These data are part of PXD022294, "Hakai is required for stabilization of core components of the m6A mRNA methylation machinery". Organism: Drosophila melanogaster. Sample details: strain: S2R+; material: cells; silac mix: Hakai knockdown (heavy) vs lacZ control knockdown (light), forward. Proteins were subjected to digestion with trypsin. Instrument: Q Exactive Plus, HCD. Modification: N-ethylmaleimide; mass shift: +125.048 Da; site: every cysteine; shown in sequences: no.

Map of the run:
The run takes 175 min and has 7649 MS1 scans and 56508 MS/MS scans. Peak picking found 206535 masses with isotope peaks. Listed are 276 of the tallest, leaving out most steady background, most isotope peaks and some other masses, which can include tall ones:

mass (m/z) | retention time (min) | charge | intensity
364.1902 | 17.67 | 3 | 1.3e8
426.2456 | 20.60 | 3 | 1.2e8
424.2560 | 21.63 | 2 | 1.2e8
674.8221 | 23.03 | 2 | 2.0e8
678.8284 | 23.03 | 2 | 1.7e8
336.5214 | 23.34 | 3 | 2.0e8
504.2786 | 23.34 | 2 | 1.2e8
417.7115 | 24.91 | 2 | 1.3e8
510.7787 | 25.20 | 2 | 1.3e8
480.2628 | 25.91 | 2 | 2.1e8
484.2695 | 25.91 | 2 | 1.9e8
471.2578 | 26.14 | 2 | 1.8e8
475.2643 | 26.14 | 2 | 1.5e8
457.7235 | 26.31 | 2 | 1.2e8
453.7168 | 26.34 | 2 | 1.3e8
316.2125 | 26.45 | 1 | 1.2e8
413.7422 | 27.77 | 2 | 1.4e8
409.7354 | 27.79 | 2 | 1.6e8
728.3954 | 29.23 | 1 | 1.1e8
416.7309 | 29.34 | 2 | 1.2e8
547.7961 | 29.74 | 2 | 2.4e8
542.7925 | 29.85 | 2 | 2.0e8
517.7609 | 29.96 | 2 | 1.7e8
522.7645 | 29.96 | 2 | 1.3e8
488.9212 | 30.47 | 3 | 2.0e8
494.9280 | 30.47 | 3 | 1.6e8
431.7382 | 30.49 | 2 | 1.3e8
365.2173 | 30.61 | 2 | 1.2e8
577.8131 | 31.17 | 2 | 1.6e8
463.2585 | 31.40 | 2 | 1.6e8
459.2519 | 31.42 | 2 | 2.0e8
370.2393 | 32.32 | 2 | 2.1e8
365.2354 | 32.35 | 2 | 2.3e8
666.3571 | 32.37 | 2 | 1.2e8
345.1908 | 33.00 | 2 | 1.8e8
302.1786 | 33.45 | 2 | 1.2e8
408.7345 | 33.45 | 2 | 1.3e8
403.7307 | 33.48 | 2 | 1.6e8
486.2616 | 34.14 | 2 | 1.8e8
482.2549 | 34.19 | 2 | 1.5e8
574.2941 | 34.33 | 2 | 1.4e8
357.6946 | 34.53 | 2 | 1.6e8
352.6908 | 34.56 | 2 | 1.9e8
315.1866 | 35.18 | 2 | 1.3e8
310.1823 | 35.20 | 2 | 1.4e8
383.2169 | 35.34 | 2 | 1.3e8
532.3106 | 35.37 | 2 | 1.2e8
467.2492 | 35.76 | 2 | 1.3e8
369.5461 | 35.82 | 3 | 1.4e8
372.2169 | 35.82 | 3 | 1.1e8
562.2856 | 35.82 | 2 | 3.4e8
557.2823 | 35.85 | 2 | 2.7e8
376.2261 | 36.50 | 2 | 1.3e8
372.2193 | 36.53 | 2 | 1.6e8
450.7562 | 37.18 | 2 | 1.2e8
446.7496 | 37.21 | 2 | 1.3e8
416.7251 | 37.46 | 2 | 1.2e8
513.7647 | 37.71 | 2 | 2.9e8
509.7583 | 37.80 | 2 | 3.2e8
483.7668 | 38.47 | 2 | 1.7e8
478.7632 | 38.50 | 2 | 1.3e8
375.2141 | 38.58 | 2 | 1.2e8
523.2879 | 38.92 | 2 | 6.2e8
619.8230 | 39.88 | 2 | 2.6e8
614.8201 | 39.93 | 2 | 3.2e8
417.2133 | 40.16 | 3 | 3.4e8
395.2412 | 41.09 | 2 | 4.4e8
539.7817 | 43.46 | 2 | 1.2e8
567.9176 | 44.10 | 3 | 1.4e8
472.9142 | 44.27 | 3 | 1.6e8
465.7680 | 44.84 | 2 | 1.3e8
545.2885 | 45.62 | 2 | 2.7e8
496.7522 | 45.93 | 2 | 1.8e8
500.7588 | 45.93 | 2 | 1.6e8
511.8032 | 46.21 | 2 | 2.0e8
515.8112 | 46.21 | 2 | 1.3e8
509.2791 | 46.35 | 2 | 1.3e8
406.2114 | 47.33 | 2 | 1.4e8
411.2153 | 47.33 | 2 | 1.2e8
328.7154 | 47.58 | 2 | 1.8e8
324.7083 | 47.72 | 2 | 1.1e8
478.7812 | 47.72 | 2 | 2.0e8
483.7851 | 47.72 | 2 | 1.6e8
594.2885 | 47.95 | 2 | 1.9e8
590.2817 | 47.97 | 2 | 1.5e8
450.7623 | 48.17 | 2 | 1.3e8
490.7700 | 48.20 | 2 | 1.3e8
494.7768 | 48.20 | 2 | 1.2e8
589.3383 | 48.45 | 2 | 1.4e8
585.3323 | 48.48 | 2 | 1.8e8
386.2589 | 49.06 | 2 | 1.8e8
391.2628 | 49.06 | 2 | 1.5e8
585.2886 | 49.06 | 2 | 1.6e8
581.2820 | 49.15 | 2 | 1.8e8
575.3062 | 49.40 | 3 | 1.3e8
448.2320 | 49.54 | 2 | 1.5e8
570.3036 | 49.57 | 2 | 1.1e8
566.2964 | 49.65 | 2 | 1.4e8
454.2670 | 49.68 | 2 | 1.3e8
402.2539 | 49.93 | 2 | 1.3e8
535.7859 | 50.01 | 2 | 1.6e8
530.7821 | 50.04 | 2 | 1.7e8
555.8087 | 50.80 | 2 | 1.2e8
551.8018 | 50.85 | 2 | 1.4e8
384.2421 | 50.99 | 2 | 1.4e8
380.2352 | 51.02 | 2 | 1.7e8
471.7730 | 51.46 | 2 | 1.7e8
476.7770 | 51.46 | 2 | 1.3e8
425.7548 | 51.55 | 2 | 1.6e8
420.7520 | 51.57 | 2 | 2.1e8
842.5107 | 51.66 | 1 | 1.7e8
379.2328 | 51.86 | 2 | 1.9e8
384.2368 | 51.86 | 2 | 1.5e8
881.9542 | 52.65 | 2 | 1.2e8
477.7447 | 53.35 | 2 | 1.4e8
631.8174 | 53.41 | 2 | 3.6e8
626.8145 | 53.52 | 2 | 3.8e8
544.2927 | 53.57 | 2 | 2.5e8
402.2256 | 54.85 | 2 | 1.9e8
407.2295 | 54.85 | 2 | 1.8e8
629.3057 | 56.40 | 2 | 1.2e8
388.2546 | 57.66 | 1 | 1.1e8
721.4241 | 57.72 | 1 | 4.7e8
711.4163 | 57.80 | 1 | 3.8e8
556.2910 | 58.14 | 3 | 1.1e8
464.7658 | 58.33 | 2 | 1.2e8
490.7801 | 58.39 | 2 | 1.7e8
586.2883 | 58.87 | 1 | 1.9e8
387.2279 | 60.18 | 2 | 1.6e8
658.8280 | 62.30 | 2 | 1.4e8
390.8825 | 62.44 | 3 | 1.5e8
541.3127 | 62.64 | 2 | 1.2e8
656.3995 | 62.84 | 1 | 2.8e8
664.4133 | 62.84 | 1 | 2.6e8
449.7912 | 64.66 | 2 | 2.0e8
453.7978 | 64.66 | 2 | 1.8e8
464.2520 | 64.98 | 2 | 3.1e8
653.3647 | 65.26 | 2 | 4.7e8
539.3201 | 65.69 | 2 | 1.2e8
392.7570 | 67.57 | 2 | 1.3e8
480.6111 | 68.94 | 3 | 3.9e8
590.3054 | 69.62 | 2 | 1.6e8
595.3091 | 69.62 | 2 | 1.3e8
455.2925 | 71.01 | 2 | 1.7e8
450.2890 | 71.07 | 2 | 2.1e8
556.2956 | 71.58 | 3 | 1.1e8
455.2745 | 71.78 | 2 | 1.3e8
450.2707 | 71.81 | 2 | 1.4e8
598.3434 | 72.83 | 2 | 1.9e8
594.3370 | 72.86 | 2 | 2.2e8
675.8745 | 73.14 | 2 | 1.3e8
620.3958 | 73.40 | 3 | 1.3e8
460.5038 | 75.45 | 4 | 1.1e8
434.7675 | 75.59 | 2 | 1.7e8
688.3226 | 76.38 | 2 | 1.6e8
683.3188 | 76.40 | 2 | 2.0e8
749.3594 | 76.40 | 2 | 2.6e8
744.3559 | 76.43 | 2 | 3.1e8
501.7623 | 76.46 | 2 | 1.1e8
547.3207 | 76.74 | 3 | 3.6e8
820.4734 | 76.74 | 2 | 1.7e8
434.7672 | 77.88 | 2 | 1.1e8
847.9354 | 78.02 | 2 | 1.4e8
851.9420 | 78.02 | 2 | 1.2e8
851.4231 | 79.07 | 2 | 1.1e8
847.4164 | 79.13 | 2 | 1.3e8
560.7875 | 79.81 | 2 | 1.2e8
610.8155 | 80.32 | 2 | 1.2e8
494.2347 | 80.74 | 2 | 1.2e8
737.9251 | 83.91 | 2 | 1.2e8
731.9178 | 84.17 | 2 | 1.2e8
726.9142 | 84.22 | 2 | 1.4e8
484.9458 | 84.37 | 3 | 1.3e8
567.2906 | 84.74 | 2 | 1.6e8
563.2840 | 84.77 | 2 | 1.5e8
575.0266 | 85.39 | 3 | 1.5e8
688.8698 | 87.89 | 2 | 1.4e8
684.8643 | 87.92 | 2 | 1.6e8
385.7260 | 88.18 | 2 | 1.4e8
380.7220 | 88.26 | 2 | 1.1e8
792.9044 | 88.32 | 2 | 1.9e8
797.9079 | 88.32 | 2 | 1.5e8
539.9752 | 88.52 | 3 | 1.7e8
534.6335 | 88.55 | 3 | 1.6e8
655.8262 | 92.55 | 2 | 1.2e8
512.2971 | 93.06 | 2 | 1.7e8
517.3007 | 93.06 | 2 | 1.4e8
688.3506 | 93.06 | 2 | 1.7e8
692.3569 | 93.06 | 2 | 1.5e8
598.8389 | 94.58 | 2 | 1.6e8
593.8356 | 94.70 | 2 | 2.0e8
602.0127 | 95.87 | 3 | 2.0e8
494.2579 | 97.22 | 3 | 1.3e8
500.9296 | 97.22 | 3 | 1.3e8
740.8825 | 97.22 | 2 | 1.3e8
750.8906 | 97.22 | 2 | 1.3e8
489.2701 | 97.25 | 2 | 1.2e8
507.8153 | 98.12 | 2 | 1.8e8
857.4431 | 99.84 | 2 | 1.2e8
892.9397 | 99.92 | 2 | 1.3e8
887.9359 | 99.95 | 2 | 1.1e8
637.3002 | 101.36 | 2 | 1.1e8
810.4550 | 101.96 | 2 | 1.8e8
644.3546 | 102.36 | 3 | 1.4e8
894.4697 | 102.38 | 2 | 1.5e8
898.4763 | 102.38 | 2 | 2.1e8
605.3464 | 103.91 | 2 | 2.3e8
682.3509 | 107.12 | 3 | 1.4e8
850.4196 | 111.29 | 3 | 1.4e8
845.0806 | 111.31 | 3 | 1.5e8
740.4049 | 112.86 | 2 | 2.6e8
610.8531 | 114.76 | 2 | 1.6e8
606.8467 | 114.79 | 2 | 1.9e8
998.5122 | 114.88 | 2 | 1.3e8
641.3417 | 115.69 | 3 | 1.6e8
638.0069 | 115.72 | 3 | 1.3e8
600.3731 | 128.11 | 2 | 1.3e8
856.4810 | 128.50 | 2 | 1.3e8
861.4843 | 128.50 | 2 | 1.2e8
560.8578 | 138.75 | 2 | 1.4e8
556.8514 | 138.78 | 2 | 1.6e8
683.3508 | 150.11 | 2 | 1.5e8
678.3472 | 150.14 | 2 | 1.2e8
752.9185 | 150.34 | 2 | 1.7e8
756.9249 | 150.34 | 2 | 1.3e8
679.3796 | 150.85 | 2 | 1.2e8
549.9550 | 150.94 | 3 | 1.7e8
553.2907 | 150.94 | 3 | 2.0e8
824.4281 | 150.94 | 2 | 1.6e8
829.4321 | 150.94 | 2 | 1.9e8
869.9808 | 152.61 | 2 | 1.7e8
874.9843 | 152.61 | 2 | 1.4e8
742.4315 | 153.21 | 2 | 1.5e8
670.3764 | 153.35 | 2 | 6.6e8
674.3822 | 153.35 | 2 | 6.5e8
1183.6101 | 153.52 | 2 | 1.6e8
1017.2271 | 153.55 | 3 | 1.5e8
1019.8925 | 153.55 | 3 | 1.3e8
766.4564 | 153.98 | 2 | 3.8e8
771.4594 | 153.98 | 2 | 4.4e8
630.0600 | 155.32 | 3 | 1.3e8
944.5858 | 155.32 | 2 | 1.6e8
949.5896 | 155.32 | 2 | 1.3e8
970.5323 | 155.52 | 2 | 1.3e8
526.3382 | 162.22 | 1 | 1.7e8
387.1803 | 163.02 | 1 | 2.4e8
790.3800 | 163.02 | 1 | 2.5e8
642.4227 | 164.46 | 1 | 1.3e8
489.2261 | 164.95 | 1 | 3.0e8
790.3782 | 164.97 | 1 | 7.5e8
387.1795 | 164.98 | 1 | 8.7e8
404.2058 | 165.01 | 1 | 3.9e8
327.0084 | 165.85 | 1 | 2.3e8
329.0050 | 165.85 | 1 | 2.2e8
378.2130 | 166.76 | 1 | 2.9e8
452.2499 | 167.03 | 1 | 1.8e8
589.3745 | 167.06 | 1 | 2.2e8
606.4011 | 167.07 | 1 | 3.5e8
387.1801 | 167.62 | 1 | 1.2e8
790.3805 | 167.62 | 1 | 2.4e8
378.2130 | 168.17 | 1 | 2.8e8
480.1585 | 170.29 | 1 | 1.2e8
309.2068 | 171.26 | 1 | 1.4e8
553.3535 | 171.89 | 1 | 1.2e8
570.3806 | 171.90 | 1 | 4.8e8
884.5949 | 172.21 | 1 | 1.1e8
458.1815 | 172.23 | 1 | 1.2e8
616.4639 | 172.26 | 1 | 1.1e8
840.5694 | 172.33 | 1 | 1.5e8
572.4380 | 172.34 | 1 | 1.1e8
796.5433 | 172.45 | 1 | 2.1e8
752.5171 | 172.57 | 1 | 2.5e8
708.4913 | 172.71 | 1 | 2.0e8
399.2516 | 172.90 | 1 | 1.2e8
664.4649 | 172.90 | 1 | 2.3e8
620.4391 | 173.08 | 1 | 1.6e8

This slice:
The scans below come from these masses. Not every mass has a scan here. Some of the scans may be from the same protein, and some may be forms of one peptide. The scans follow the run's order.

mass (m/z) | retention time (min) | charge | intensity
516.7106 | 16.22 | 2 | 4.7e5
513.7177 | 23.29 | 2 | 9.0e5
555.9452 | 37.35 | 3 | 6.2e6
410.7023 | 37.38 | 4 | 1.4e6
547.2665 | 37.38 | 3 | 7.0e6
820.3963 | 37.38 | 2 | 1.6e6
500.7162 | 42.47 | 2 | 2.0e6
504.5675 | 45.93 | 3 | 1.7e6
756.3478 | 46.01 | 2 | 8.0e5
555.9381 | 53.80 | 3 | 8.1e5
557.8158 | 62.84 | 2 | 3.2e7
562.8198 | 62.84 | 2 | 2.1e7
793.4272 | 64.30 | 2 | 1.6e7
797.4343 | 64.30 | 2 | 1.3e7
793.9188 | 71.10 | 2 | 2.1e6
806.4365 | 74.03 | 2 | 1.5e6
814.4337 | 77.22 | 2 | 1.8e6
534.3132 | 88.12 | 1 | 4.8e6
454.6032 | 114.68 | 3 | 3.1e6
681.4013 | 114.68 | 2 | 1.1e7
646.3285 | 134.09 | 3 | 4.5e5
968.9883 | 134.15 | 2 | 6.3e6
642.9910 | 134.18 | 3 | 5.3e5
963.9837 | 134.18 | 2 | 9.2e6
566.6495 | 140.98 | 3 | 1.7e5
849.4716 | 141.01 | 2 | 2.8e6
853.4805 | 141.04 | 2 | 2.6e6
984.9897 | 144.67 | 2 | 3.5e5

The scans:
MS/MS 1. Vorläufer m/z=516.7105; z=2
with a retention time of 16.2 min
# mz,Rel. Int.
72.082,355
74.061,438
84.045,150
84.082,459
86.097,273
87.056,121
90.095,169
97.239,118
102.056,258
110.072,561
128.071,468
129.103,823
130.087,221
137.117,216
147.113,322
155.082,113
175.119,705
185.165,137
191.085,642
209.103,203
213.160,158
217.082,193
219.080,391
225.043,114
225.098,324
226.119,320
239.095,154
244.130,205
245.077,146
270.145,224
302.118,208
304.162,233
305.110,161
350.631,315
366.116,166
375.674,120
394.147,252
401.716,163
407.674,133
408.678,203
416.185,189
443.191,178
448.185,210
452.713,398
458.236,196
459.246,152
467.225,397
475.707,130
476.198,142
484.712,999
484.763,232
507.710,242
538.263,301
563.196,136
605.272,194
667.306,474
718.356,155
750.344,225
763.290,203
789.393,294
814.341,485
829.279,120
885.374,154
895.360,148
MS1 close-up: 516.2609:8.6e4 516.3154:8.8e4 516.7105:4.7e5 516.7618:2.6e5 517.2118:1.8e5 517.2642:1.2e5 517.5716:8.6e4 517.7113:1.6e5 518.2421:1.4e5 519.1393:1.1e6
Peaks accounted for: immonium E-H2O 84.045 | immonium E 102.056 | b2-CH4SO 155.082 | y1 175.119 | a2 191.085 | b2 219.080 | b3-CH4SO 302.118 | y2 304.162 | b3 366.116 | y6-CH4SO++ 375.674 | y6++ 407.674 | y7++ 443.191 | y3 467.225 | p-CH4SO++ 484.712 | p-H2O++ 507.710 | y4 538.263 | y5 667.306 | y6-CH4SO 750.344 | y6 814.341 | y7 885.374
Best candidate: M[Oxidation]AM[Oxidation]EAYER (confidence 99%)
Source protein: LD29542p (Rbsn-5, Q9VLS5)

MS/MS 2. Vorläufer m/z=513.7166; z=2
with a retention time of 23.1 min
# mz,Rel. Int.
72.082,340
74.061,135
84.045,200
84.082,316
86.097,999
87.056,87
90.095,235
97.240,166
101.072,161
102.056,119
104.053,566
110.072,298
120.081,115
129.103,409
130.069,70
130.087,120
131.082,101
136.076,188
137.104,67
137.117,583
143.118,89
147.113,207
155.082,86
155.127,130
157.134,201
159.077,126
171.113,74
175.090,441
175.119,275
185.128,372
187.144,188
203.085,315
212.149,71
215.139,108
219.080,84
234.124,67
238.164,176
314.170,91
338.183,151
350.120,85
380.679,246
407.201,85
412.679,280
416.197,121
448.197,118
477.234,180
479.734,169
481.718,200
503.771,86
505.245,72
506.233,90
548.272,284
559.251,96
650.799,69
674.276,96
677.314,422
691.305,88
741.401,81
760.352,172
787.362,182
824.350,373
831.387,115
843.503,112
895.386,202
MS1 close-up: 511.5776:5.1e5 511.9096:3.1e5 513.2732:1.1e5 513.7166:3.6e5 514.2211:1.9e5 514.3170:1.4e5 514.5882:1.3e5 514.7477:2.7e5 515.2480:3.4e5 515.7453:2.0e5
Peaks accounted for: immonium E-H2O 84.045 | immonium E 102.056 | immonium M 104.053 | immonium Y 136.076 | a2 175.090 | y1 185.128 | b2 203.085 | y2 314.170 | b3 350.120 | y6-CH4SO++ 380.679 | y6++ 412.679 | y7-CH4SO++ 416.197 | y7++ 448.197 | y3 477.234 | p-CH4SO++ 481.718 | y4 548.272 | y5 677.314 | y6-CH4SO 760.352 | y6 824.350 | y7-CH4SO 831.387 | y7 895.386
Best candidate: MAM[Oxidation]EAYER[Label:13C(6)15N(4)] (confidence 99%)
Source protein: LD29542p (Rbsn-5, Q9VLS5)

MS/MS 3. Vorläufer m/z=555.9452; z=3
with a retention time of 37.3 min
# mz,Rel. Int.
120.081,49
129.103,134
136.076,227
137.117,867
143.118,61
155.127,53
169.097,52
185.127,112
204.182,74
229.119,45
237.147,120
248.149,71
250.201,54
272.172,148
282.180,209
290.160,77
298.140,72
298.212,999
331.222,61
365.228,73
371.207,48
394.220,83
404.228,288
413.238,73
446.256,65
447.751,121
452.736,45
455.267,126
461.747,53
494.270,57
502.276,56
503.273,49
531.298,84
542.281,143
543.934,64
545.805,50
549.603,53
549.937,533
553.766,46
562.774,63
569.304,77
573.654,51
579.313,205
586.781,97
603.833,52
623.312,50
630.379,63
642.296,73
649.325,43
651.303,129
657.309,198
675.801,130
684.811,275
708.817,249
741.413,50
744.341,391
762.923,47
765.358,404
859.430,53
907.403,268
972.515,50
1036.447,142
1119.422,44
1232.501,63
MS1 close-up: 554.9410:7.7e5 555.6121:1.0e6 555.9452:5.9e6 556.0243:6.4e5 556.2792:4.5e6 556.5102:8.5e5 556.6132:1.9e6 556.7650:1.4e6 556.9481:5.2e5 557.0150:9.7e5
Peaks accounted for: immonium Y 136.076 | y1 185.127 | int. LD 229.119 | b2 250.201 | y2 298.212 | b3 365.228 | b6-H2O++ 371.207 | y3 413.238 | b7++ 461.747 | b4 494.270 | y4 542.281 | p-H2O+++ 549.937 | b9-H2O++ 553.766 | b9++ 562.774 | y9++ 586.781 | b5 630.379 | y10-H2O++ 642.296 | y10++ 651.303 | y5 657.309 | b11-H2O++ 675.801 | b11++ 684.811 | y11++ 708.817 | b6-H2O 741.413 | y6 744.341 | y12++ 765.358 | y7 907.403 | y8 1036.447
Best candidate: K[Label:13C(6)15N(2)]LDEK[Label:13C(6)15N(2)]EYSDEDLR[Label:13C(6)15N(4)] (confidence 99%)
Source protein: LD38433p (Dmel\CG5112, Q9VBQ5)

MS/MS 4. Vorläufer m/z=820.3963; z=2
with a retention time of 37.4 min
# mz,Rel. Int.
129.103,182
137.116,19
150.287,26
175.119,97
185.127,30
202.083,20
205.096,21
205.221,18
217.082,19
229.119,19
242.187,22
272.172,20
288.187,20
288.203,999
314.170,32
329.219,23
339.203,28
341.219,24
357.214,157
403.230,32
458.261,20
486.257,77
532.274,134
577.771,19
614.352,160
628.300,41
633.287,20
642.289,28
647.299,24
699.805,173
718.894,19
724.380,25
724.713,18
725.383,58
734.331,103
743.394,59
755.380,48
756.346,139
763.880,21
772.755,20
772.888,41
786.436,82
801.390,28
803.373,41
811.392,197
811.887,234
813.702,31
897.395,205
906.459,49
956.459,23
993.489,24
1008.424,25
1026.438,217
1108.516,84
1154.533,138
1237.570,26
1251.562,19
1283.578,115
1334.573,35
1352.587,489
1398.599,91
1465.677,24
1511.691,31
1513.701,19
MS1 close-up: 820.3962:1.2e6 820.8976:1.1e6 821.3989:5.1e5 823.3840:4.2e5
Peaks accounted for: y1 175.119 | int. LD 229.119 | b2 242.187 | y2 288.203 | a3 329.219 | b3-H2O 339.203 | b3 357.214 | y3 403.230 | a4 458.261 | b4 486.257 | y4 532.274 | y9++ 577.771 | b5 614.352 | y10-H2O++ 633.287 | y10++ 642.289 | y5 647.299 | y11++ 699.805 | b6-H2O 725.383 | y6 734.331 | b6 743.394 | y12++ 756.346 | p-H2O++ 811.392 | p-NH3++ 811.887 | y7 897.395 | b7 906.459 | b8 993.489 | y8-H2O 1008.424 | y8 1026.438 | b9 1108.516 | y9 1154.533 | b10 1237.570 | y10 1283.578 | b11-H2O 1334.573 | b11 1352.587 | y11 1398.599 | b12 1465.677 | y12 1511.691
Best candidate: KLDEKEYSDEDLR (confidence 99%)
Source protein: LD38433p (Dmel\CG5112, Q9VBQ5)

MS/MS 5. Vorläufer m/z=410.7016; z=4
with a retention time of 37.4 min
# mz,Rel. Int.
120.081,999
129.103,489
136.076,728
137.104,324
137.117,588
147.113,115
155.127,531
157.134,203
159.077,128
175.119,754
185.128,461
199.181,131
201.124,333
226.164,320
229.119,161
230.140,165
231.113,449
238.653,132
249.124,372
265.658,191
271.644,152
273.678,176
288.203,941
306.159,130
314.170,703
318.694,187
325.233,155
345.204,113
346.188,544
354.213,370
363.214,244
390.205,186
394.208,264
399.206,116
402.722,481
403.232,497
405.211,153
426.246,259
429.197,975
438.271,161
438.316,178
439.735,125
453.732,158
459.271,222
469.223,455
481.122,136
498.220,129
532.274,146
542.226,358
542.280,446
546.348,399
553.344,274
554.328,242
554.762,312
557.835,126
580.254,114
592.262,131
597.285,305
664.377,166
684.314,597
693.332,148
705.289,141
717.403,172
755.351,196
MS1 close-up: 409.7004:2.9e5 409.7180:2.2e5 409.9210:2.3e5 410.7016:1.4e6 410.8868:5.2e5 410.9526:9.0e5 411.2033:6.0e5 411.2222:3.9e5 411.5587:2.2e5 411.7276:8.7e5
Same neutral mass as scan 4, at another charge and at about the same time. The peaks in common include that scan's y1, y2, y3 and y4.
Peaks accounted for: immonium Y 136.076 | y1 175.119 | y2 288.203 | y3 403.232 | b7++ 453.732 | y4 532.274 | b9++ 554.762
Best candidate: KLDEKEYSDEDLR (confidence 90%)
Source protein: LD38433p (Dmel\CG5112, Q9VBQ5)

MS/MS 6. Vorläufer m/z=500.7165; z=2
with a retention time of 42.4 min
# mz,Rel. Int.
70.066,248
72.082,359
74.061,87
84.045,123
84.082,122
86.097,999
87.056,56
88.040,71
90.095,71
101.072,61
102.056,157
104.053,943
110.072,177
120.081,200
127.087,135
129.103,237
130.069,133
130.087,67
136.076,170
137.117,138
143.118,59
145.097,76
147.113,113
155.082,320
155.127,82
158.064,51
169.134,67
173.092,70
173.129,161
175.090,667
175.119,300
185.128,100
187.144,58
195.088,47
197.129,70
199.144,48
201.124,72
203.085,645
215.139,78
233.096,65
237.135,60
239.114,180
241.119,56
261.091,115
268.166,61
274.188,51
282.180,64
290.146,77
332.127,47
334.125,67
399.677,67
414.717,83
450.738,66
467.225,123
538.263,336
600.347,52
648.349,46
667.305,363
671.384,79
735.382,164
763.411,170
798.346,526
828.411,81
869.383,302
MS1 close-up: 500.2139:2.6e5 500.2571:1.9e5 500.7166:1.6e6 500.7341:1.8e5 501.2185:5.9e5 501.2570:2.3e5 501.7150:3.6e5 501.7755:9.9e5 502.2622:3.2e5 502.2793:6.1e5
Against scan 1, the neutral mass is about 31.99 Da lighter. Recurring here: scan 1's y1, y3, y4 and y5. Shifted by that mass: that scan's b3 to 334.125.
Peaks accounted for: immonium E-H2O 84.045 | immonium E 102.056 | immonium M 104.053 | immonium Y 136.076 | a2 175.090 | y1 175.119 | b2 203.085 | int. ME-CO 233.096 | int. ME 261.091 | int. AME 332.127 | b3 334.125 | y6++ 399.677 | y3 467.225 | y4 538.263 | y5 667.305 | y6 798.346 | y7 869.383
Best candidate: MAMEAYER (confidence 99%)
Source protein: LD29542p (Rbsn-5, Q9VLS5)

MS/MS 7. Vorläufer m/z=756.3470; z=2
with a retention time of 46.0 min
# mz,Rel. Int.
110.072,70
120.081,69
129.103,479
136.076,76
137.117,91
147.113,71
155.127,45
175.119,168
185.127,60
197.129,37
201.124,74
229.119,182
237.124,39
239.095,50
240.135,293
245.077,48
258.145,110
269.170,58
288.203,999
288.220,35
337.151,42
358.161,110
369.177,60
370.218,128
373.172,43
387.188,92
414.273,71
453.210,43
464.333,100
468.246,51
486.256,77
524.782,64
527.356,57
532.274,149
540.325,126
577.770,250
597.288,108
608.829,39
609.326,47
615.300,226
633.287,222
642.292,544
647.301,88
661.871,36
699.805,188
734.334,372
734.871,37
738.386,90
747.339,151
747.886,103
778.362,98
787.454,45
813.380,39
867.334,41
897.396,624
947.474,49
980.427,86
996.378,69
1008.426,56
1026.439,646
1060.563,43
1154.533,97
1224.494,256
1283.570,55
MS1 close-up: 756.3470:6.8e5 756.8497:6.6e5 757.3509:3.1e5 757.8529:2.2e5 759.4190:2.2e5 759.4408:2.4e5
Relative to scan 5, this peptide measures about 128.10 Da lighter. Recurring here: scan 5's y1, y2 and y4.
Peaks accounted for: immonium Y 136.076 | y1 175.119 | a2 201.124 | b2 229.119 | int. EK-H2O 240.135 | int. DE 245.077 | int. EK 258.145 | y2 288.203 | b3 358.161 | int. EKE-H2O 369.177 | int. DEK 373.172 | int. EKE 387.188 | b4-H2O 468.246 | b4 486.256 | y4 532.274 | y9++ 577.770 | b5-H2O 597.288 | b5 615.300 | y10-H2O++ 633.287 | y10++ 642.292 | y5 647.301 | y11++ 699.805 | y6 734.334 | p-H2O++ 747.339 | b6 778.362 | y7 897.396 | b8 980.427 | y8-H2O 1008.426 | y8 1026.439 | y9 1154.533 | b10 1224.494 | y10 1283.570
Best candidate: LDEKEYSDEDLR (confidence 99%)
Source protein: LD38433p (Dmel\CG5112, Q9VBQ5)

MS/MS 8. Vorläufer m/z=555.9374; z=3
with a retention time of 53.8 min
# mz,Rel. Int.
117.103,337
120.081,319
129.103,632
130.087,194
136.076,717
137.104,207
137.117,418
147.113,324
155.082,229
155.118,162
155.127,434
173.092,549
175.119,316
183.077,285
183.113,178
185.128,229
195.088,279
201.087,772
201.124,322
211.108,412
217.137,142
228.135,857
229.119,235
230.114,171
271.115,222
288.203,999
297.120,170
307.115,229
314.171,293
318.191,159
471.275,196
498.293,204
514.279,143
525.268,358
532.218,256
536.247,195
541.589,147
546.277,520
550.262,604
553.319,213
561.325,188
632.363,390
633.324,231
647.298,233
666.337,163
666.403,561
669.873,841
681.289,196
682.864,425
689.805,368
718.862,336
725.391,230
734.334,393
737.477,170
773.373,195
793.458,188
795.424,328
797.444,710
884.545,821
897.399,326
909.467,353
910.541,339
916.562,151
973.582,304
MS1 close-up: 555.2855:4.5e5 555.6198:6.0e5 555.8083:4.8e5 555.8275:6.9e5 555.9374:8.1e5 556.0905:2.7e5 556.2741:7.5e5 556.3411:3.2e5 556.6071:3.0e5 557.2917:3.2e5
Peaks accounted for: -
Best candidate: not identified

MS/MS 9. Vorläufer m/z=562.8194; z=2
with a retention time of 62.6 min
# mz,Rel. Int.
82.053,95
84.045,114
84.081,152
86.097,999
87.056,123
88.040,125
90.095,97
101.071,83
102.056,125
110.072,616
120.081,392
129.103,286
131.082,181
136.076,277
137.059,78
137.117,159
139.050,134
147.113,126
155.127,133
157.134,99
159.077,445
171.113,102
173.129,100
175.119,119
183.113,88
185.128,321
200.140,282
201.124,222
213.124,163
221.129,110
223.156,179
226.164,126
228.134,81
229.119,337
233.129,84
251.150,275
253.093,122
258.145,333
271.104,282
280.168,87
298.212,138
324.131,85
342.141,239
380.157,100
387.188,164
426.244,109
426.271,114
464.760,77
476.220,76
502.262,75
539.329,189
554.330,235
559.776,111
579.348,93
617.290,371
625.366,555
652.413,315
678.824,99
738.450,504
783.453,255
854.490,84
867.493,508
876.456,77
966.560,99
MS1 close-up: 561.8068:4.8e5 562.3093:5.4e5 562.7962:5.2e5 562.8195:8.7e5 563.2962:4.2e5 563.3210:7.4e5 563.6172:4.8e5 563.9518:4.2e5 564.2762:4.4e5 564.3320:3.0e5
Peaks accounted for: immonium E-H2O 84.045 | immonium L/I 86.097 | immonium Q 101.071 | immonium E 102.056 | a2 131.082 | b2 159.077 | y1 185.128 | b3 258.145 | y2 298.212 | b4 387.188 | y3 426.271 | y4 554.330 | y5 625.366 | y6 738.450 | y7 867.493 | y8 966.560
Best candidate: SAVELAQQIR[Label:13C(6)15N(4)] (confidence 99%)
Source protein: LD38433p (Dmel\CG5112, Q9VBQ5)

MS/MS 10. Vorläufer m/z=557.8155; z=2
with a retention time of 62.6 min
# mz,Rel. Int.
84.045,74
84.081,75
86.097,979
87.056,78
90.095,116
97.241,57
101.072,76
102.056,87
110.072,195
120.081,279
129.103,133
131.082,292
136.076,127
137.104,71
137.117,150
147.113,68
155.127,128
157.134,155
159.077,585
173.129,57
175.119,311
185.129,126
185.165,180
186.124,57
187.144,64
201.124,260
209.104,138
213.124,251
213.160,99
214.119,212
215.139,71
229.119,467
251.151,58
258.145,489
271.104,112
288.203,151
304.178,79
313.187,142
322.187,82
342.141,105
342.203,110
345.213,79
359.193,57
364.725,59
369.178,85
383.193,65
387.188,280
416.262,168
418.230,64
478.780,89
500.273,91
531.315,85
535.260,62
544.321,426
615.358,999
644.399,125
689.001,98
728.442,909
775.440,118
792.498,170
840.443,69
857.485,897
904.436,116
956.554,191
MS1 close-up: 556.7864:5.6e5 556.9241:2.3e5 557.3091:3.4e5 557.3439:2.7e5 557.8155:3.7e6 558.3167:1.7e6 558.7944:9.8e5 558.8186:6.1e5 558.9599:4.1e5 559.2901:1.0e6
Compared with scan 9, this peptide measures about 10.01 Da lighter. Shared peaks include scan 9's b2, b3 and b4. Shifted by that mass: scan 9's y1 to 175.119, y2 to 288.203, y3 to 416.262, y4 to 544.321, y5 to 615.358.
Peaks accounted for: immonium E-H2O 84.045 | immonium L/I 86.097 | immonium Q 101.072 | immonium E 102.056 | a2 131.082 | int. LA-CO 157.134 | b2 159.077 | y1 175.119 | int. LA 185.129 | int. VE-CO 201.124 | int. VE 229.119 | b3 258.145 | y2 288.203 | int. LAQ 313.187 | int. VEL 342.203 | a4 359.193 | y6++ 364.725 | b4-H2O 369.178 | b4 387.188 | y3 416.262 | y8++ 478.780 | b5 500.273 | y4 544.321 | y5 615.358 | y6 728.442 | y7 857.485 | y8 956.554
Best candidate: SAVELAQQIR (confidence 99%)
Source protein: LD38433p (Dmel\CG5112, Q9VBQ5)

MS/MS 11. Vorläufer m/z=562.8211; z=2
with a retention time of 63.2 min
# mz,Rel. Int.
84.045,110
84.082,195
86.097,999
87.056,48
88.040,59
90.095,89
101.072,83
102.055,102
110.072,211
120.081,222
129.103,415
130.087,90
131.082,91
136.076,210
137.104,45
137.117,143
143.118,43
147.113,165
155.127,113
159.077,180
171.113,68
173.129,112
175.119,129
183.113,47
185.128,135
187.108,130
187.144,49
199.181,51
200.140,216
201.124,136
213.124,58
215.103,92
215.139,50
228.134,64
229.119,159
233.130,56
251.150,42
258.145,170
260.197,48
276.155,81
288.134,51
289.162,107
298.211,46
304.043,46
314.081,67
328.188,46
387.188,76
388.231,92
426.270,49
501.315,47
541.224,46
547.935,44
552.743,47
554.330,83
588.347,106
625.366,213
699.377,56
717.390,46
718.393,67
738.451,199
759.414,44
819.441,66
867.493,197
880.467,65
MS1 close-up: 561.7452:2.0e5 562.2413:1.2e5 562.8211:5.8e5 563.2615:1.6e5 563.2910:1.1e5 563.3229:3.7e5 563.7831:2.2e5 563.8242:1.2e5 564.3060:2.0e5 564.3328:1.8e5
Same precursor as scan 9. Shared peaks include scan 9's b4, y1, y2, y3, y4, y5, y6 and y7.
Peaks accounted for: immonium E-H2O 84.045 | immonium L/I 86.097 | immonium Q 101.072 | immonium E 102.055 | a2 131.082 | b2 159.077 | y1 185.128 | b3 258.145 | y2 298.211 | b4 387.188 | y3 426.270 | y4 554.330 | y5 625.366 | y6 738.451 | y7 867.493
Best candidate: SAVELAQQIR[Label:13C(6)15N(4)] (confidence 99%)
Source protein: LD38433p (Dmel\CG5112, Q9VBQ5)

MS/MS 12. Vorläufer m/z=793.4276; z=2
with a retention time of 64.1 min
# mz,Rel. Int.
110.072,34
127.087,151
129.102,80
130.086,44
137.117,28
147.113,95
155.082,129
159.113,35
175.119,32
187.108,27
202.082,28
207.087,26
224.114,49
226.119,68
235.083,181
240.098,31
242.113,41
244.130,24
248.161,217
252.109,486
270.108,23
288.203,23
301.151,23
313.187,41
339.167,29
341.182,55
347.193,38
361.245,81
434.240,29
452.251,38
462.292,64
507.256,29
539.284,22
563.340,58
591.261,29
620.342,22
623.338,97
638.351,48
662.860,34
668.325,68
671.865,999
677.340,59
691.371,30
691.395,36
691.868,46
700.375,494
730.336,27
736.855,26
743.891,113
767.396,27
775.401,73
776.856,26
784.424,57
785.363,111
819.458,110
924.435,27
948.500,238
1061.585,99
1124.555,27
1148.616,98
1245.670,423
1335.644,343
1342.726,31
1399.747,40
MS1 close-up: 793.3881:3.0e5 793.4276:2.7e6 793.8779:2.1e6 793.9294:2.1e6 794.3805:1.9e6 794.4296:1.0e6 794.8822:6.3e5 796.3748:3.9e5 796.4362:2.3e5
Peaks accounted for: int. GP-CO 127.087 | y1-H2O 129.102 | y1-NH3 130.086 | y1 147.113 | int. GP 155.082 | a2 159.113 | b2 187.108 | b3-H2O 226.119 | int. SGP 242.113 | b3 244.130 | y2 248.161 | a4 313.187 | int. SGPP 339.167 | b4 341.182 | y3 361.245 | y4 462.292 | b6-H2O 507.256 | y5 563.340 | b7-H2O 620.342 | y11++ 623.338 | b7 638.351 | y12-H2O++ 662.860 | y12++ 671.865 | y13-H2O++ 691.371 | y6 691.395 | y13-NH3++ 691.868 | y13++ 700.375 | y14++ 743.891 | b8 767.396 | p-H2O++ 784.424 | y7 819.458 | y8 948.500 | y9 1061.585 | b11 1124.555 | y10 1148.616 | y11 1245.670 | y12 1342.726 | y13 1399.747
Best candidate: VSGPPSLEQQTTITK (confidence 99%)
Source protein: LD38433p (Dmel\CG5112, Q9VBQ5)
Looks chimeric with: NHPNSLSFVEDAEK, charge 2, m/z 793.88; its peaks: b2 252.109 | y3 347.193 | y5 591.261 | y8 924.435 | y12 1335.644

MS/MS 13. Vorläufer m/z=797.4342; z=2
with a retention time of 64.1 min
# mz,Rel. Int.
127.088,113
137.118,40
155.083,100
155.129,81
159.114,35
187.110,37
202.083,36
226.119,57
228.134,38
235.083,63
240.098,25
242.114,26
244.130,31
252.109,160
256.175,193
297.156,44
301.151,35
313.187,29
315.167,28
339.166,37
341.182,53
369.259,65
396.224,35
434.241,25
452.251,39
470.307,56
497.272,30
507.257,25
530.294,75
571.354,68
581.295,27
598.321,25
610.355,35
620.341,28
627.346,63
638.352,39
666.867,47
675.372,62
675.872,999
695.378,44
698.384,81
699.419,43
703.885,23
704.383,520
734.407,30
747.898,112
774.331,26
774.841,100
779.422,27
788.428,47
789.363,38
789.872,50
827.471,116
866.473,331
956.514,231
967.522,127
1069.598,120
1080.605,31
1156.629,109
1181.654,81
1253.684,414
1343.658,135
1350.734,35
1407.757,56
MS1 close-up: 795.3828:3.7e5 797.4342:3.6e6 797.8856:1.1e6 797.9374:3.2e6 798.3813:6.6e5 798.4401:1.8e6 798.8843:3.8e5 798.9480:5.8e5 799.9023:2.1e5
Against scan 12, this peptide measures about 8.01 Da heavier. The peaks in common include scan 12's b2, b3, b4 and b7. Shifted by that mass: that scan's y1 to 155.129, y2 to 256.175, y3 to 369.259, y4 to 470.307, y5 to 571.354.
Peaks accounted for: int. GP-CO 127.088 | y1-H2O 137.118 | int. GP 155.083 | y1 155.129 | a2 159.114 | b2 187.110 | b3-H2O 226.119 | int. SGP 242.114 | b3 244.130 | y2 256.175 | a4 313.187 | int. SGPP 339.166 | b4 341.182 | y3 369.259 | y4 470.307 | b6-H2O 507.257 | y5 571.354 | a7 610.355 | b7-H2O 620.341 | y11++ 627.346 | b7 638.352 | y12-H2O++ 666.867 | y12++ 675.872 | y13-H2O++ 695.378 | y6 699.419 | y13++ 704.383 | y14++ 747.898 | p-H2O++ 788.428 | y7 827.471 | y8 956.514 | y9 1069.598 | y10 1156.629 | y11 1253.684 | y12 1350.734 | y13 1407.757
Best candidate: VSGPPSLEQQTTITK[Label:13C(6)15N(2)] (confidence 99%)
Source protein: LD38433p (Dmel\CG5112, Q9VBQ5)

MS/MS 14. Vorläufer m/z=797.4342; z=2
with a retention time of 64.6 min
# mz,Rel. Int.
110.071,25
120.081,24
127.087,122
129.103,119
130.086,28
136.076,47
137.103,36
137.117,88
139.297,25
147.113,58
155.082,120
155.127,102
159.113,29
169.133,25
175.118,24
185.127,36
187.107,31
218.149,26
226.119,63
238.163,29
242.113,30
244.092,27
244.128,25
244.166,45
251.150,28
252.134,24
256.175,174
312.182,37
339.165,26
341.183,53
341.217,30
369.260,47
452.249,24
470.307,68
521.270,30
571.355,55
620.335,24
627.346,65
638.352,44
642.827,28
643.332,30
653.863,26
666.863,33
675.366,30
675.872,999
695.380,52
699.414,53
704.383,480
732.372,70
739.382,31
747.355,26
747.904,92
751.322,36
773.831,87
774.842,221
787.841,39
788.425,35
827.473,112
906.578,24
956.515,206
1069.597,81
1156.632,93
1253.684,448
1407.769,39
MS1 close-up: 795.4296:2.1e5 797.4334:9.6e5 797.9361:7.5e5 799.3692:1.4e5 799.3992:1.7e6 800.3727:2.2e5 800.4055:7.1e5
Same precursor as scan 13 and at about the same time. The peaks in common include scan 13's y9, y10, y11, y11++, y12++, y13, y13++ and y14++.
Peaks accounted for: int. GP-CO 127.087 | y1-H2O 137.117 | int. GP 155.082 | y1 155.127 | a2 159.113 | b2 187.107 | b3-H2O 226.119 | y2-H2O 238.163 | int. SGP 242.113 | b3 244.128 | int. GPP 252.134 | y2 256.175 | int. SGPP 339.165 | b4 341.183 | y3 369.260 | y4 470.307 | y5 571.355 | b7-H2O 620.335 | y11++ 627.346 | b7 638.352 | y12-H2O++ 666.863 | y12++ 675.872 | y13-H2O++ 695.380 | y6 699.414 | y13++ 704.383 | y14-NH3++ 739.382 | y14++ 747.904 | p-H2O++ 788.425 | y7 827.473 | y8 956.515 | y9 1069.597 | y10 1156.632 | y11 1253.684 | y13 1407.769
Best candidate: VSGPPSLEQQTTITK[Label:13C(6)15N(2)] (confidence 99%)
Source protein: LD38433p (Dmel\CG5112, Q9VBQ5)

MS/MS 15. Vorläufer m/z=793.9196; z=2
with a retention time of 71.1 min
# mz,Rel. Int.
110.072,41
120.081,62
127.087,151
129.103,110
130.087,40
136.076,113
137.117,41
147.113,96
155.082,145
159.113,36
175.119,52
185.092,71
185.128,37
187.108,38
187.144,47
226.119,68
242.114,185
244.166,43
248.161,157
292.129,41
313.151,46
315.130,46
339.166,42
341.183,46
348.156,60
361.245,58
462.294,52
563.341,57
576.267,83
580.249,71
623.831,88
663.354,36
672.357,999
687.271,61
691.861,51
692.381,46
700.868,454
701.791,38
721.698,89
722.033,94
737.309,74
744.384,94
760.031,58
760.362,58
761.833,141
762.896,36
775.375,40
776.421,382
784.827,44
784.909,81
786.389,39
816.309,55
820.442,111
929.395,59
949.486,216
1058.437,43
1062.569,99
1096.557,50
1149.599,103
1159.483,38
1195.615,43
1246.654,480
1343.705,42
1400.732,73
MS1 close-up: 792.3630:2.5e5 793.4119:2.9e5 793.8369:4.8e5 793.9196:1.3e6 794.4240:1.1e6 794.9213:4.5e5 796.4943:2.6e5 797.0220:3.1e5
Against scan 12, this peptide measures about 0.98 Da heavier. Shared peaks include that scan's b2, b4, y1, y2, y3, y4 and y5. Shifted by that mass: that scan's y6 to 692.381, y7 to 820.442, y8 to 949.486, y9 to 1062.569, y10 to 1149.599.
Peaks accounted for: int. GP-CO 127.087 | y1-H2O 129.103 | y1-NH3 130.087 | y1 147.113 | int. GP 155.082 | a2 159.113 | int. PS 185.092 | b2 187.108 | b3-H2O 226.119 | int. SGP 242.114 | y2 248.161 | int. SGPP 339.166 | b4 341.183 | y3 361.245 | y4 462.294 | y5 563.341 | y11++ 623.831 | y12-H2O++ 663.354 | y12++ 672.357 | y13-H2O++ 691.861 | y6 692.381 | y13++ 700.868 | y14++ 744.384 | p-H2O++ 784.909 | y7 820.442 | y8 949.486 | y9 1062.569 | y10 1149.599 | y11 1246.654 | y12 1343.705 | y13 1400.732
Best candidate: VSGPPSLEQQ[Deamidated]TTITK (confidence 90%); else VSGPPSLEQ[Deamidated]QTTITK (confidence 5%)
The peaks do not settle the modification site.
Source protein: LD38433p (Dmel\CG5112, Q9VBQ5)

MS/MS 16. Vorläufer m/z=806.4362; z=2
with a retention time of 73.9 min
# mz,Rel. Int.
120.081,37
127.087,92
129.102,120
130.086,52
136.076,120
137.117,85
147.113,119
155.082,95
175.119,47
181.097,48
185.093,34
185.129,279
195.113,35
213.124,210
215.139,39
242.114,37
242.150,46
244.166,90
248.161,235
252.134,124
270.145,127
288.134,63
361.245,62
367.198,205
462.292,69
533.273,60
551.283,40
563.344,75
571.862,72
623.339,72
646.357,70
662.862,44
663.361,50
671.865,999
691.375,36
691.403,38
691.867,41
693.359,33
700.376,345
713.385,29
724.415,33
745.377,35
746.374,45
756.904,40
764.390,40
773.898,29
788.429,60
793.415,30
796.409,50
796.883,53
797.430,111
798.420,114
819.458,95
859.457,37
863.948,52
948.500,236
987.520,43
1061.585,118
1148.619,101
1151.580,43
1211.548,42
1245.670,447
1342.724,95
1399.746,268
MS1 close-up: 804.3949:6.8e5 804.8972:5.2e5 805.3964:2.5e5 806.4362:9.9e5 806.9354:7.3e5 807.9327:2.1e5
Against scan 12, the neutral mass is about 26.02 Da heavier. Shared peaks include that scan's y9, y10, y11, y11++, y12, y12++, y13 and y13++. Shifted by that mass: scan 12's b2 to 213.124, b3 to 270.145, b4 to 367.198, b8 to 793.415.
Peaks accounted for: int. GP-CO 127.087 | y1-H2O 129.102 | y1-NH3 130.086 | y1 147.113 | int. GP 155.082 | int. PS 185.093 | a2 185.129 | b2-H2O 195.113 | b2 213.124 | int. TI 215.139 | int. SGP 242.114 | a3 242.150 | y2 248.161 | b3-H2O 252.134 | b3 270.145 | y3 361.245 | b4 367.198 | y4 462.292 | b6-H2O 533.273 | b6 551.283 | y5 563.344 | y11++ 623.339 | b7-H2O 646.357 | y12-H2O++ 662.862 | y12-H2O++ isotope 663.361 | y12++ 671.865 | y13-H2O++ 691.375 | y6 691.403 | y13-NH3++ 691.867 | y13++ 700.376 | b8 793.415 | p-H2O++ 797.430 | y7 819.458 | y8 948.500 | y9 1061.585 | y10 1148.619 | y11 1245.670 | y12 1342.724 | y13 1399.746
Best candidate: [Delta:H(2)C(2)]-VSGPPSLEQQTTITK (confidence 65%)
Source protein: LD38433p (Dmel\CG5112, Q9VBQ5), if the peptide is right

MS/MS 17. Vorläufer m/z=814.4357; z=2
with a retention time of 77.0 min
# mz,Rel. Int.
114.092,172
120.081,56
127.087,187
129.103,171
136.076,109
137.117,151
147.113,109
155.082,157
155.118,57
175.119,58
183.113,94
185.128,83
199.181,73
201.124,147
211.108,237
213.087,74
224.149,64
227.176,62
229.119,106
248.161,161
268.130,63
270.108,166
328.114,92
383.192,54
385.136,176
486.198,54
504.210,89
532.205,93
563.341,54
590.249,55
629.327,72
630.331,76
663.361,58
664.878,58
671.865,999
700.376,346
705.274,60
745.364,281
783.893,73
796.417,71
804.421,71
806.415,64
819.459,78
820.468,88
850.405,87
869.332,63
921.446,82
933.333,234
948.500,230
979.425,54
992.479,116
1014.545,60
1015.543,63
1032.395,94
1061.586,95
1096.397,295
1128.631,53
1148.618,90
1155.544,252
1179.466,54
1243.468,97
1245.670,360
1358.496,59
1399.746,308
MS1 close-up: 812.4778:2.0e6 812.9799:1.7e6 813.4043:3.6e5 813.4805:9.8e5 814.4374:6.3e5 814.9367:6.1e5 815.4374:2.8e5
Against scan 12, this peptide measures about 42.02 Da heavier. Recurring here: scan 12's y7, y8, y9, y10, y11, y12++, y13 and y13++. Shifted by that mass: scan 12's b2 to 229.119, b4 to 383.192.
Peaks accounted for: a1 114.092 | int. GP-CO 127.087 | y1-H2O 129.103 | y1 147.113 | int. GP 155.082 | a2 201.124 | b2-H2O 211.108 | b2 229.119 | y2 248.161 | b3-H2O 268.130 | b4 383.192 | y5 563.341 | y12++ 671.865 | y13++ 700.376 | y7 819.459 | y8 948.500 | y9 1061.586 | y10 1148.618 | y11 1245.670 | y13 1399.746
Best candidate: [Acetyl]-VSGPPSLEQQTTITK (confidence 75%)
Source protein: LD38433p (Dmel\CG5112, Q9VBQ5), if the peptide is right

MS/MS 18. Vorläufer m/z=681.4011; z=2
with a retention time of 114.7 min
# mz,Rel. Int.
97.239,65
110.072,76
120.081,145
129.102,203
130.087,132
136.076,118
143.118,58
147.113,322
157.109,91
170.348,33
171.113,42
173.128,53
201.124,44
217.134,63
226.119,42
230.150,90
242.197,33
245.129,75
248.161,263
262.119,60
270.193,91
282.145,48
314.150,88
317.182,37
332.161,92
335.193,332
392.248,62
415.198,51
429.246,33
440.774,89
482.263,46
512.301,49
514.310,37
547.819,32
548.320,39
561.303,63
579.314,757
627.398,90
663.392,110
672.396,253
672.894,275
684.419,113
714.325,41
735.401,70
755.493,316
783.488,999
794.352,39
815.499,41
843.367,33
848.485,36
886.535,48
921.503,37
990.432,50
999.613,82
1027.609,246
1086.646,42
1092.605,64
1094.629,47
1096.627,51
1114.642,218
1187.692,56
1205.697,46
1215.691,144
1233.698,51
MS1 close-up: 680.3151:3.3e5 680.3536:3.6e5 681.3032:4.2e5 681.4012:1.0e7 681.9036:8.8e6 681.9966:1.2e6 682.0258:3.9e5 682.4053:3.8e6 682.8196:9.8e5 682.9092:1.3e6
Peaks accounted for: immonium F 120.081 | y1-H2O 129.102 | y1-NH3 130.087 | int. LG-CO 143.118 | y1 147.113 | int. LG 171.113 | int. PF-CO 217.134 | y2-H2O 230.150 | a2 242.197 | int. PF 245.129 | y2 248.161 | b2 270.193 | int. PFS-H2O 314.150 | y3-H2O 317.182 | int. PFS 332.161 | y3 335.193 | b7++ 392.248 | b8++ 440.774 | y4 482.263 | b4 514.310 | y5-H2O 561.303 | y5 579.314 | b5 627.398 | p-H2O++ 672.396 | p-NH3++ 672.894 | b6 684.419 | y7 735.401 | a7 755.493 | b7 783.488 | y8 848.485 | a9 999.613 | b9 1027.609 | a10 1086.646 | y10 1092.605 | b10-H2O 1096.627 | b10 1114.642 | y11-H2O 1187.692 | y11 1205.697 | b11 1215.691
Best candidate: RLPFLGVPFSTK (confidence 99%)
Source protein: LD38433p (Dmel\CG5112, Q9VBQ5)

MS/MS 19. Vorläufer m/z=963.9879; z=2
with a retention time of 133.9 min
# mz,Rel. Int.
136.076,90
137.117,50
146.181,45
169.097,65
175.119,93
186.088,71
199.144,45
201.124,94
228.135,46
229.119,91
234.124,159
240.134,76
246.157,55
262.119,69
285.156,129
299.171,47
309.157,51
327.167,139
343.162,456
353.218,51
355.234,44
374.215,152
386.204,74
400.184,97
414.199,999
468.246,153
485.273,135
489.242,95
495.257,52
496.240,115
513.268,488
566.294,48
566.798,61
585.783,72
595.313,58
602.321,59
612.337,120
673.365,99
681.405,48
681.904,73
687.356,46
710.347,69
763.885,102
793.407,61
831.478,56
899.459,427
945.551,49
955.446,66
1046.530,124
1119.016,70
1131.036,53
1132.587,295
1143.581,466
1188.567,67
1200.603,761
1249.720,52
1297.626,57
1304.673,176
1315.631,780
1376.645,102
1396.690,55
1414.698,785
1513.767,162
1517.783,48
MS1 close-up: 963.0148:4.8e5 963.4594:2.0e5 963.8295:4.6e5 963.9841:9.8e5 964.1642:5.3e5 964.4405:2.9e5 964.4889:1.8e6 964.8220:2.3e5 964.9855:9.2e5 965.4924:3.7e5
Peaks accounted for: y1 175.119 | int. NA 186.088 | int. VV 199.144 | a2 201.124 | int. LN 228.135 | b2 229.119 | y2 246.157 | int. NAV 285.156 | int. LNA 299.171 | b3 343.162 | y3 374.215 | a4 386.204 | b4 414.199 | a5 485.273 | y4 489.242 | b5-H2O 495.257 | b5-NH3 496.240 | b5 513.268 | b6-NH3 595.313 | y5 602.321 | b6 612.337 | y6 673.365 | y8 899.459 | y9 1046.530 | y10 1143.581 | y11 1200.603 | y12-H2O 1297.626 | y12 1315.631 | y13-H2O 1396.690 | y13 1414.698 | y14 1513.767
Best candidate: DLNAVVDGPFPEALDQAR (confidence 99%)
Source protein: LD38433p (Dmel\CG5112, Q9VBQ5)

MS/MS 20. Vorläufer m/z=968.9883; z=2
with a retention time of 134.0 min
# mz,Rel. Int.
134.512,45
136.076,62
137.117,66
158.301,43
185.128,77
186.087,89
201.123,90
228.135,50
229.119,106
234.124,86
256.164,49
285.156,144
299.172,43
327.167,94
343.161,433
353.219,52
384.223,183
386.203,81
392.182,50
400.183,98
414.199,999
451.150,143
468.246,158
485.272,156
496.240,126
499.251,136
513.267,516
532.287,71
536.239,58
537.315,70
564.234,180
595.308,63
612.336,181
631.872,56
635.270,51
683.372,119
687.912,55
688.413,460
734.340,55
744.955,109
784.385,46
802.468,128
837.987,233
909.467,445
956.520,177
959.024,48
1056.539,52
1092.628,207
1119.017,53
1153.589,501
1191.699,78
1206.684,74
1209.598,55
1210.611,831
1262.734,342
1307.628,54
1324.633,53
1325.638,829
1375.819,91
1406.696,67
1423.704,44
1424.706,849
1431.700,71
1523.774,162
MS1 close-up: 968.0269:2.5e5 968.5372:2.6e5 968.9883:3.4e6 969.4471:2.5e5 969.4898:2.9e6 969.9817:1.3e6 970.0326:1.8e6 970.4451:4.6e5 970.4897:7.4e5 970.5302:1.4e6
Relative to scan 19, this peptide measures about 10.00 Da heavier. The peaks in common include that scan's b2, b3, b4, b5 and b6. Shifted by that mass: scan 19's y2 to 256.164, y3 to 384.223, y4 to 499.251, y6 to 683.372, y8 to 909.467.
Peaks accounted for: y1 185.128 | int. NA 186.087 | a2 201.123 | int. LN 228.135 | b2 229.119 | y2 256.164 | int. NAV 285.156 | int. LNA 299.172 | b3 343.161 | y3 384.223 | a4 386.203 | b4 414.199 | a5 485.272 | b5-NH3 496.240 | y4 499.251 | b5 513.267 | b6-NH3 595.308 | b6 612.336 | y6 683.372 | b8 784.385 | y8 909.467 | y9 1056.539 | y10 1153.589 | y11 1210.611 | b13-H2O 1307.628 | b13 1325.638 | y13-H2O 1406.696 | y13 1424.706 | y14 1523.774
Best candidate: DLNAVVDGPFPEALDQAR[Label:13C(6)15N(4)] (confidence 99%)
Source protein: LD38433p (Dmel\CG5112, Q9VBQ5)

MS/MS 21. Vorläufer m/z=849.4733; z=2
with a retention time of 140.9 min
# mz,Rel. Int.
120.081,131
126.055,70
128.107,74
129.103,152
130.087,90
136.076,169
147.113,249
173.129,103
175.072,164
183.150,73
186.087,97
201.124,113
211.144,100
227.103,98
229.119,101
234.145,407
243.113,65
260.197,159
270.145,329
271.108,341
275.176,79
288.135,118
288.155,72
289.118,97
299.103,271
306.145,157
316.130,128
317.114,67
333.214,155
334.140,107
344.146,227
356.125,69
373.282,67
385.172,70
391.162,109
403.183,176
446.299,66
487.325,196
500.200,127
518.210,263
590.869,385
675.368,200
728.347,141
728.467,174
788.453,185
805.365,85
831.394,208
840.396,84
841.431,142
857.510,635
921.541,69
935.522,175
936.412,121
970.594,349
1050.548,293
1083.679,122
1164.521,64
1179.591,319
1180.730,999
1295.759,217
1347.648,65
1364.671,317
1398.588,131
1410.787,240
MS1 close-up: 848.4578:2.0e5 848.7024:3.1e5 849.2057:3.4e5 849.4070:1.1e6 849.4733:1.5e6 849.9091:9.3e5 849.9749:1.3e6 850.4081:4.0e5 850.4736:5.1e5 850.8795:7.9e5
Peaks accounted for: y1-H2O 129.103 | y1-NH3 130.087 | y1 147.113 | int. SL-CO 173.129 | b2 175.072 | int. PL-CO 183.150 | int. SL 201.124 | int. PL 211.144 | int. LD 229.119 | y2 260.197 | b3-H2O 270.145 | b3 288.155 | int. LDD 344.146 | y3 373.282 | b4-H2O 385.172 | b4 403.183 | y4 487.325 | b5-H2O 500.200 | b5 518.210 | y10++ 590.869 | b7 728.347 | y6 728.467 | b8 841.431 | y7 857.510 | y8 970.594 | y9 1083.679 | y10 1180.730 | y11 1295.759 | y12 1410.787
Best candidate: SSLDDPLIEQINIIK (confidence 99%)
Source protein: LD29542p (Rbsn-5, Q9VLS5)

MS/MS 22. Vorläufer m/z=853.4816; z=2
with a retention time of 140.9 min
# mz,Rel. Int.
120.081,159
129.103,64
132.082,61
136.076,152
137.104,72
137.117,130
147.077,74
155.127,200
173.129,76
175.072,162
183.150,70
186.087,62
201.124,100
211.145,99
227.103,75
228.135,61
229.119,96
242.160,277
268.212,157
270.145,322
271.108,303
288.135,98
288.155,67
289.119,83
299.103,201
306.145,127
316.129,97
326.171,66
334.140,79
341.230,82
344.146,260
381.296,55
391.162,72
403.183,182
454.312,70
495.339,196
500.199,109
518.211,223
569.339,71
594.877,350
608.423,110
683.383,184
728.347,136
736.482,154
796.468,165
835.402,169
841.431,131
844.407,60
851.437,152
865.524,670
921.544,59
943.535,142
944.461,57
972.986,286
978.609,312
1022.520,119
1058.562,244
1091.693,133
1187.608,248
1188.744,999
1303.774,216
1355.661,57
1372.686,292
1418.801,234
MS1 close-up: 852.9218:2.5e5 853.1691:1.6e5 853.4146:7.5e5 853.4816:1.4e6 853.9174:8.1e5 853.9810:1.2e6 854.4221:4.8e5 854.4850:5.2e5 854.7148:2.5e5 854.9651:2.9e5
Against scan 21, this peptide measures about 8.02 Da heavier. The peaks in common include scan 21's b2, b3, b4, b5, b7 and b8. Moved by the same mass: scan 21's y1 to 155.127, y2 to 268.212, y3 to 381.296, y4 to 495.339, y6 to 736.482.
Peaks accounted for: y1-H2O 137.117 | a2 147.077 | y1 155.127 | int. SL-CO 173.129 | b2 175.072 | int. PL-CO 183.150 | int. SL 201.124 | int. PL 211.145 | int. IN 228.135 | int. LD 229.119 | y2 268.212 | b3-H2O 270.145 | b3 288.155 | int. DPL 326.171 | int. LDD 344.146 | y3 381.296 | b4 403.183 | y4 495.339 | b5-H2O 500.199 | b5 518.211 | y10++ 594.877 | y5 608.423 | b7 728.347 | y6 736.482 | b8 841.431 | y7 865.524 | y8 978.609 | y9 1091.693 | y10 1188.744 | y11 1303.774 | y12 1418.801
Best candidate: SSLDDPLIEQINIIK[Label:13C(6)15N(2)] (confidence 99%)
Source protein: LD29542p (Rbsn-5, Q9VLS5)

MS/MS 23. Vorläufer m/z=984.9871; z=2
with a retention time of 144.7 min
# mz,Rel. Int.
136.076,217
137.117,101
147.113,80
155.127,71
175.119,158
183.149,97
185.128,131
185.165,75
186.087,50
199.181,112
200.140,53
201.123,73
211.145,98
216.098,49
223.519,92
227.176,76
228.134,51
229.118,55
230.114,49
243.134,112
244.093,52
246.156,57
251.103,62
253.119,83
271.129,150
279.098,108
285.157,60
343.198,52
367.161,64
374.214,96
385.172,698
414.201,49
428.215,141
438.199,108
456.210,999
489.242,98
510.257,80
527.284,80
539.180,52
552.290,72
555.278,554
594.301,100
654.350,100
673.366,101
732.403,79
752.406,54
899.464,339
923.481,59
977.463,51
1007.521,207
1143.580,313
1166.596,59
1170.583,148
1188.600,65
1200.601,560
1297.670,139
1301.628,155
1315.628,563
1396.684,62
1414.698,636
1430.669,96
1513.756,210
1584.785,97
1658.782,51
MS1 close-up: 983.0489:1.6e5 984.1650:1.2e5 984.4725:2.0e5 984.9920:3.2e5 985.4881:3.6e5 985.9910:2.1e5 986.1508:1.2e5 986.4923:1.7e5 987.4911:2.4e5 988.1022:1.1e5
Compared with scan 19, the neutral mass is about 42.00 Da heavier. Recurring here: scan 19's y4, y6, y8, y10, y11, y12, y13 and y14. Shifted by that mass: that scan's b5 to 555.278, b6 to 654.350.
Peaks accounted for: y1 175.119 | int. AL 185.128 | int. NA 186.087 | int. LN-CO 200.140 | int. LD-CO 201.123 | int. DQ-CO 216.098 | int. LN 228.134 | int. LD 229.118 | a2 243.134 | int. DQ 244.093 | y2 246.156 | b2-H2O 253.119 | b2 271.129 | int. NAV 285.157 | b3-H2O 367.161 | y3 374.214 | b3 385.172 | a4 428.215 | b4-H2O 438.199 | b4 456.210 | y4 489.242 | a5 527.284 | b5 555.278 | b6 654.350 | y6 673.366 | y8 899.464 | y10 1143.580 | y11 1200.601 | y12 1315.628 | y13-H2O 1396.684 | y13 1414.698 | y14 1513.756
Best candidate: [Acetyl]-DLNAVVDGPFPEALDQAR (confidence 80%)
Source protein: LD38433p (Dmel\CG5112, Q9VBQ5), if the peptide is right

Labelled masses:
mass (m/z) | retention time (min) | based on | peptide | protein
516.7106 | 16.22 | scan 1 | M[Oxidation]AM[Oxidation]EAYER | Rbsn-5
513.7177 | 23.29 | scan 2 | MAM[Oxidation]EAYER[Label:13C(6)15N(4)] | Rbsn-5
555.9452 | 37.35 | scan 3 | K[Label:13C(6)15N(2)]LDEK[Label:13C(6)15N(2)]EYSDEDLR[Label:13C(6)15N(4)] | LD38433p (Q9VBQ5)
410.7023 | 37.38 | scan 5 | KLDEKEYSDEDLR | LD38433p (Q9VBQ5)
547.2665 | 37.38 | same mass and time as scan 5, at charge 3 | KLDEKEYSDEDLR | LD38433p (Q9VBQ5)
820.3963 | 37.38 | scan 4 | KLDEKEYSDEDLR | LD38433p (Q9VBQ5)
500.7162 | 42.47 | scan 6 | MAMEAYER | Rbsn-5
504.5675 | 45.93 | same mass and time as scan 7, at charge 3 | LDEKEYSDEDLR | LD38433p (Q9VBQ5)
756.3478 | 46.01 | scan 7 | LDEKEYSDEDLR | LD38433p (Q9VBQ5)
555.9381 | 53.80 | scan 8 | unknown | -
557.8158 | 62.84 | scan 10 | SAVELAQQIR | LD38433p (Q9VBQ5)
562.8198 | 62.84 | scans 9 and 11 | SAVELAQQIR[Label:13C(6)15N(4)] | LD38433p (Q9VBQ5)
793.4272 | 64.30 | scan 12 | VSGPPSLEQQTTITK | LD38433p (Q9VBQ5)
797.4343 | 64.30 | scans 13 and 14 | VSGPPSLEQQTTITK[Label:13C(6)15N(2)] | LD38433p (Q9VBQ5)
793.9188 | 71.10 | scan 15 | VSGPPSLEQQ[Deamidated]TTITK (site uncertain) | LD38433p (Q9VBQ5)
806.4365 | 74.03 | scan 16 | [Delta:H(2)C(2)]-VSGPPSLEQQTTITK (uncertain) | LD38433p (Q9VBQ5), if the peptide is right
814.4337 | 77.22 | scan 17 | [Acetyl]-VSGPPSLEQQTTITK (uncertain) | LD38433p (Q9VBQ5), if the peptide is right
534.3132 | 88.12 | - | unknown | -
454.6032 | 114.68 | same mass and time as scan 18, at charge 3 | RLPFLGVPFSTK | LD38433p (Q9VBQ5)
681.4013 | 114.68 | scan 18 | RLPFLGVPFSTK | LD38433p (Q9VBQ5)
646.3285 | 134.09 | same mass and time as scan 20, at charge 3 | DLNAVVDGPFPEALDQAR[Label:13C(6)15N(4)] | LD38433p (Q9VBQ5)
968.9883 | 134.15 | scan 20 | DLNAVVDGPFPEALDQAR[Label:13C(6)15N(4)] | LD38433p (Q9VBQ5)
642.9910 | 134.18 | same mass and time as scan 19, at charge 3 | DLNAVVDGPFPEALDQAR | LD38433p (Q9VBQ5)
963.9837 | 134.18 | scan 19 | DLNAVVDGPFPEALDQAR | LD38433p (Q9VBQ5)
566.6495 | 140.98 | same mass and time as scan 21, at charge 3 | SSLDDPLIEQINIIK | Rbsn-5
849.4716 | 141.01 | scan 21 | SSLDDPLIEQINIIK | Rbsn-5
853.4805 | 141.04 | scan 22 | SSLDDPLIEQINIIK[Label:13C(6)15N(2)] | Rbsn-5
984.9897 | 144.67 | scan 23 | [Acetyl]-DLNAVVDGPFPEALDQAR (uncertain) | LD38433p (Q9VBQ5), if the peptide is right

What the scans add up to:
- Scans 1, 2, 6, 21 and 22: 2 peptides of LD29542p (Rbsn-5, Q9VLS5). These scans cover residues 396-403 and 444-458 of its 505 residues.
- Scans 3, 4, 5, 7, 9, 10, 11, 12, 13, 14, 15, 18, 19 and 20: 6 peptides of LD38433p (Dmel\CG5112, Q9VBQ5). These scans cover residues 37-61, 84-101 and 106-130 of its 523 residues. Scans 16, 17 and 23 may belong here too.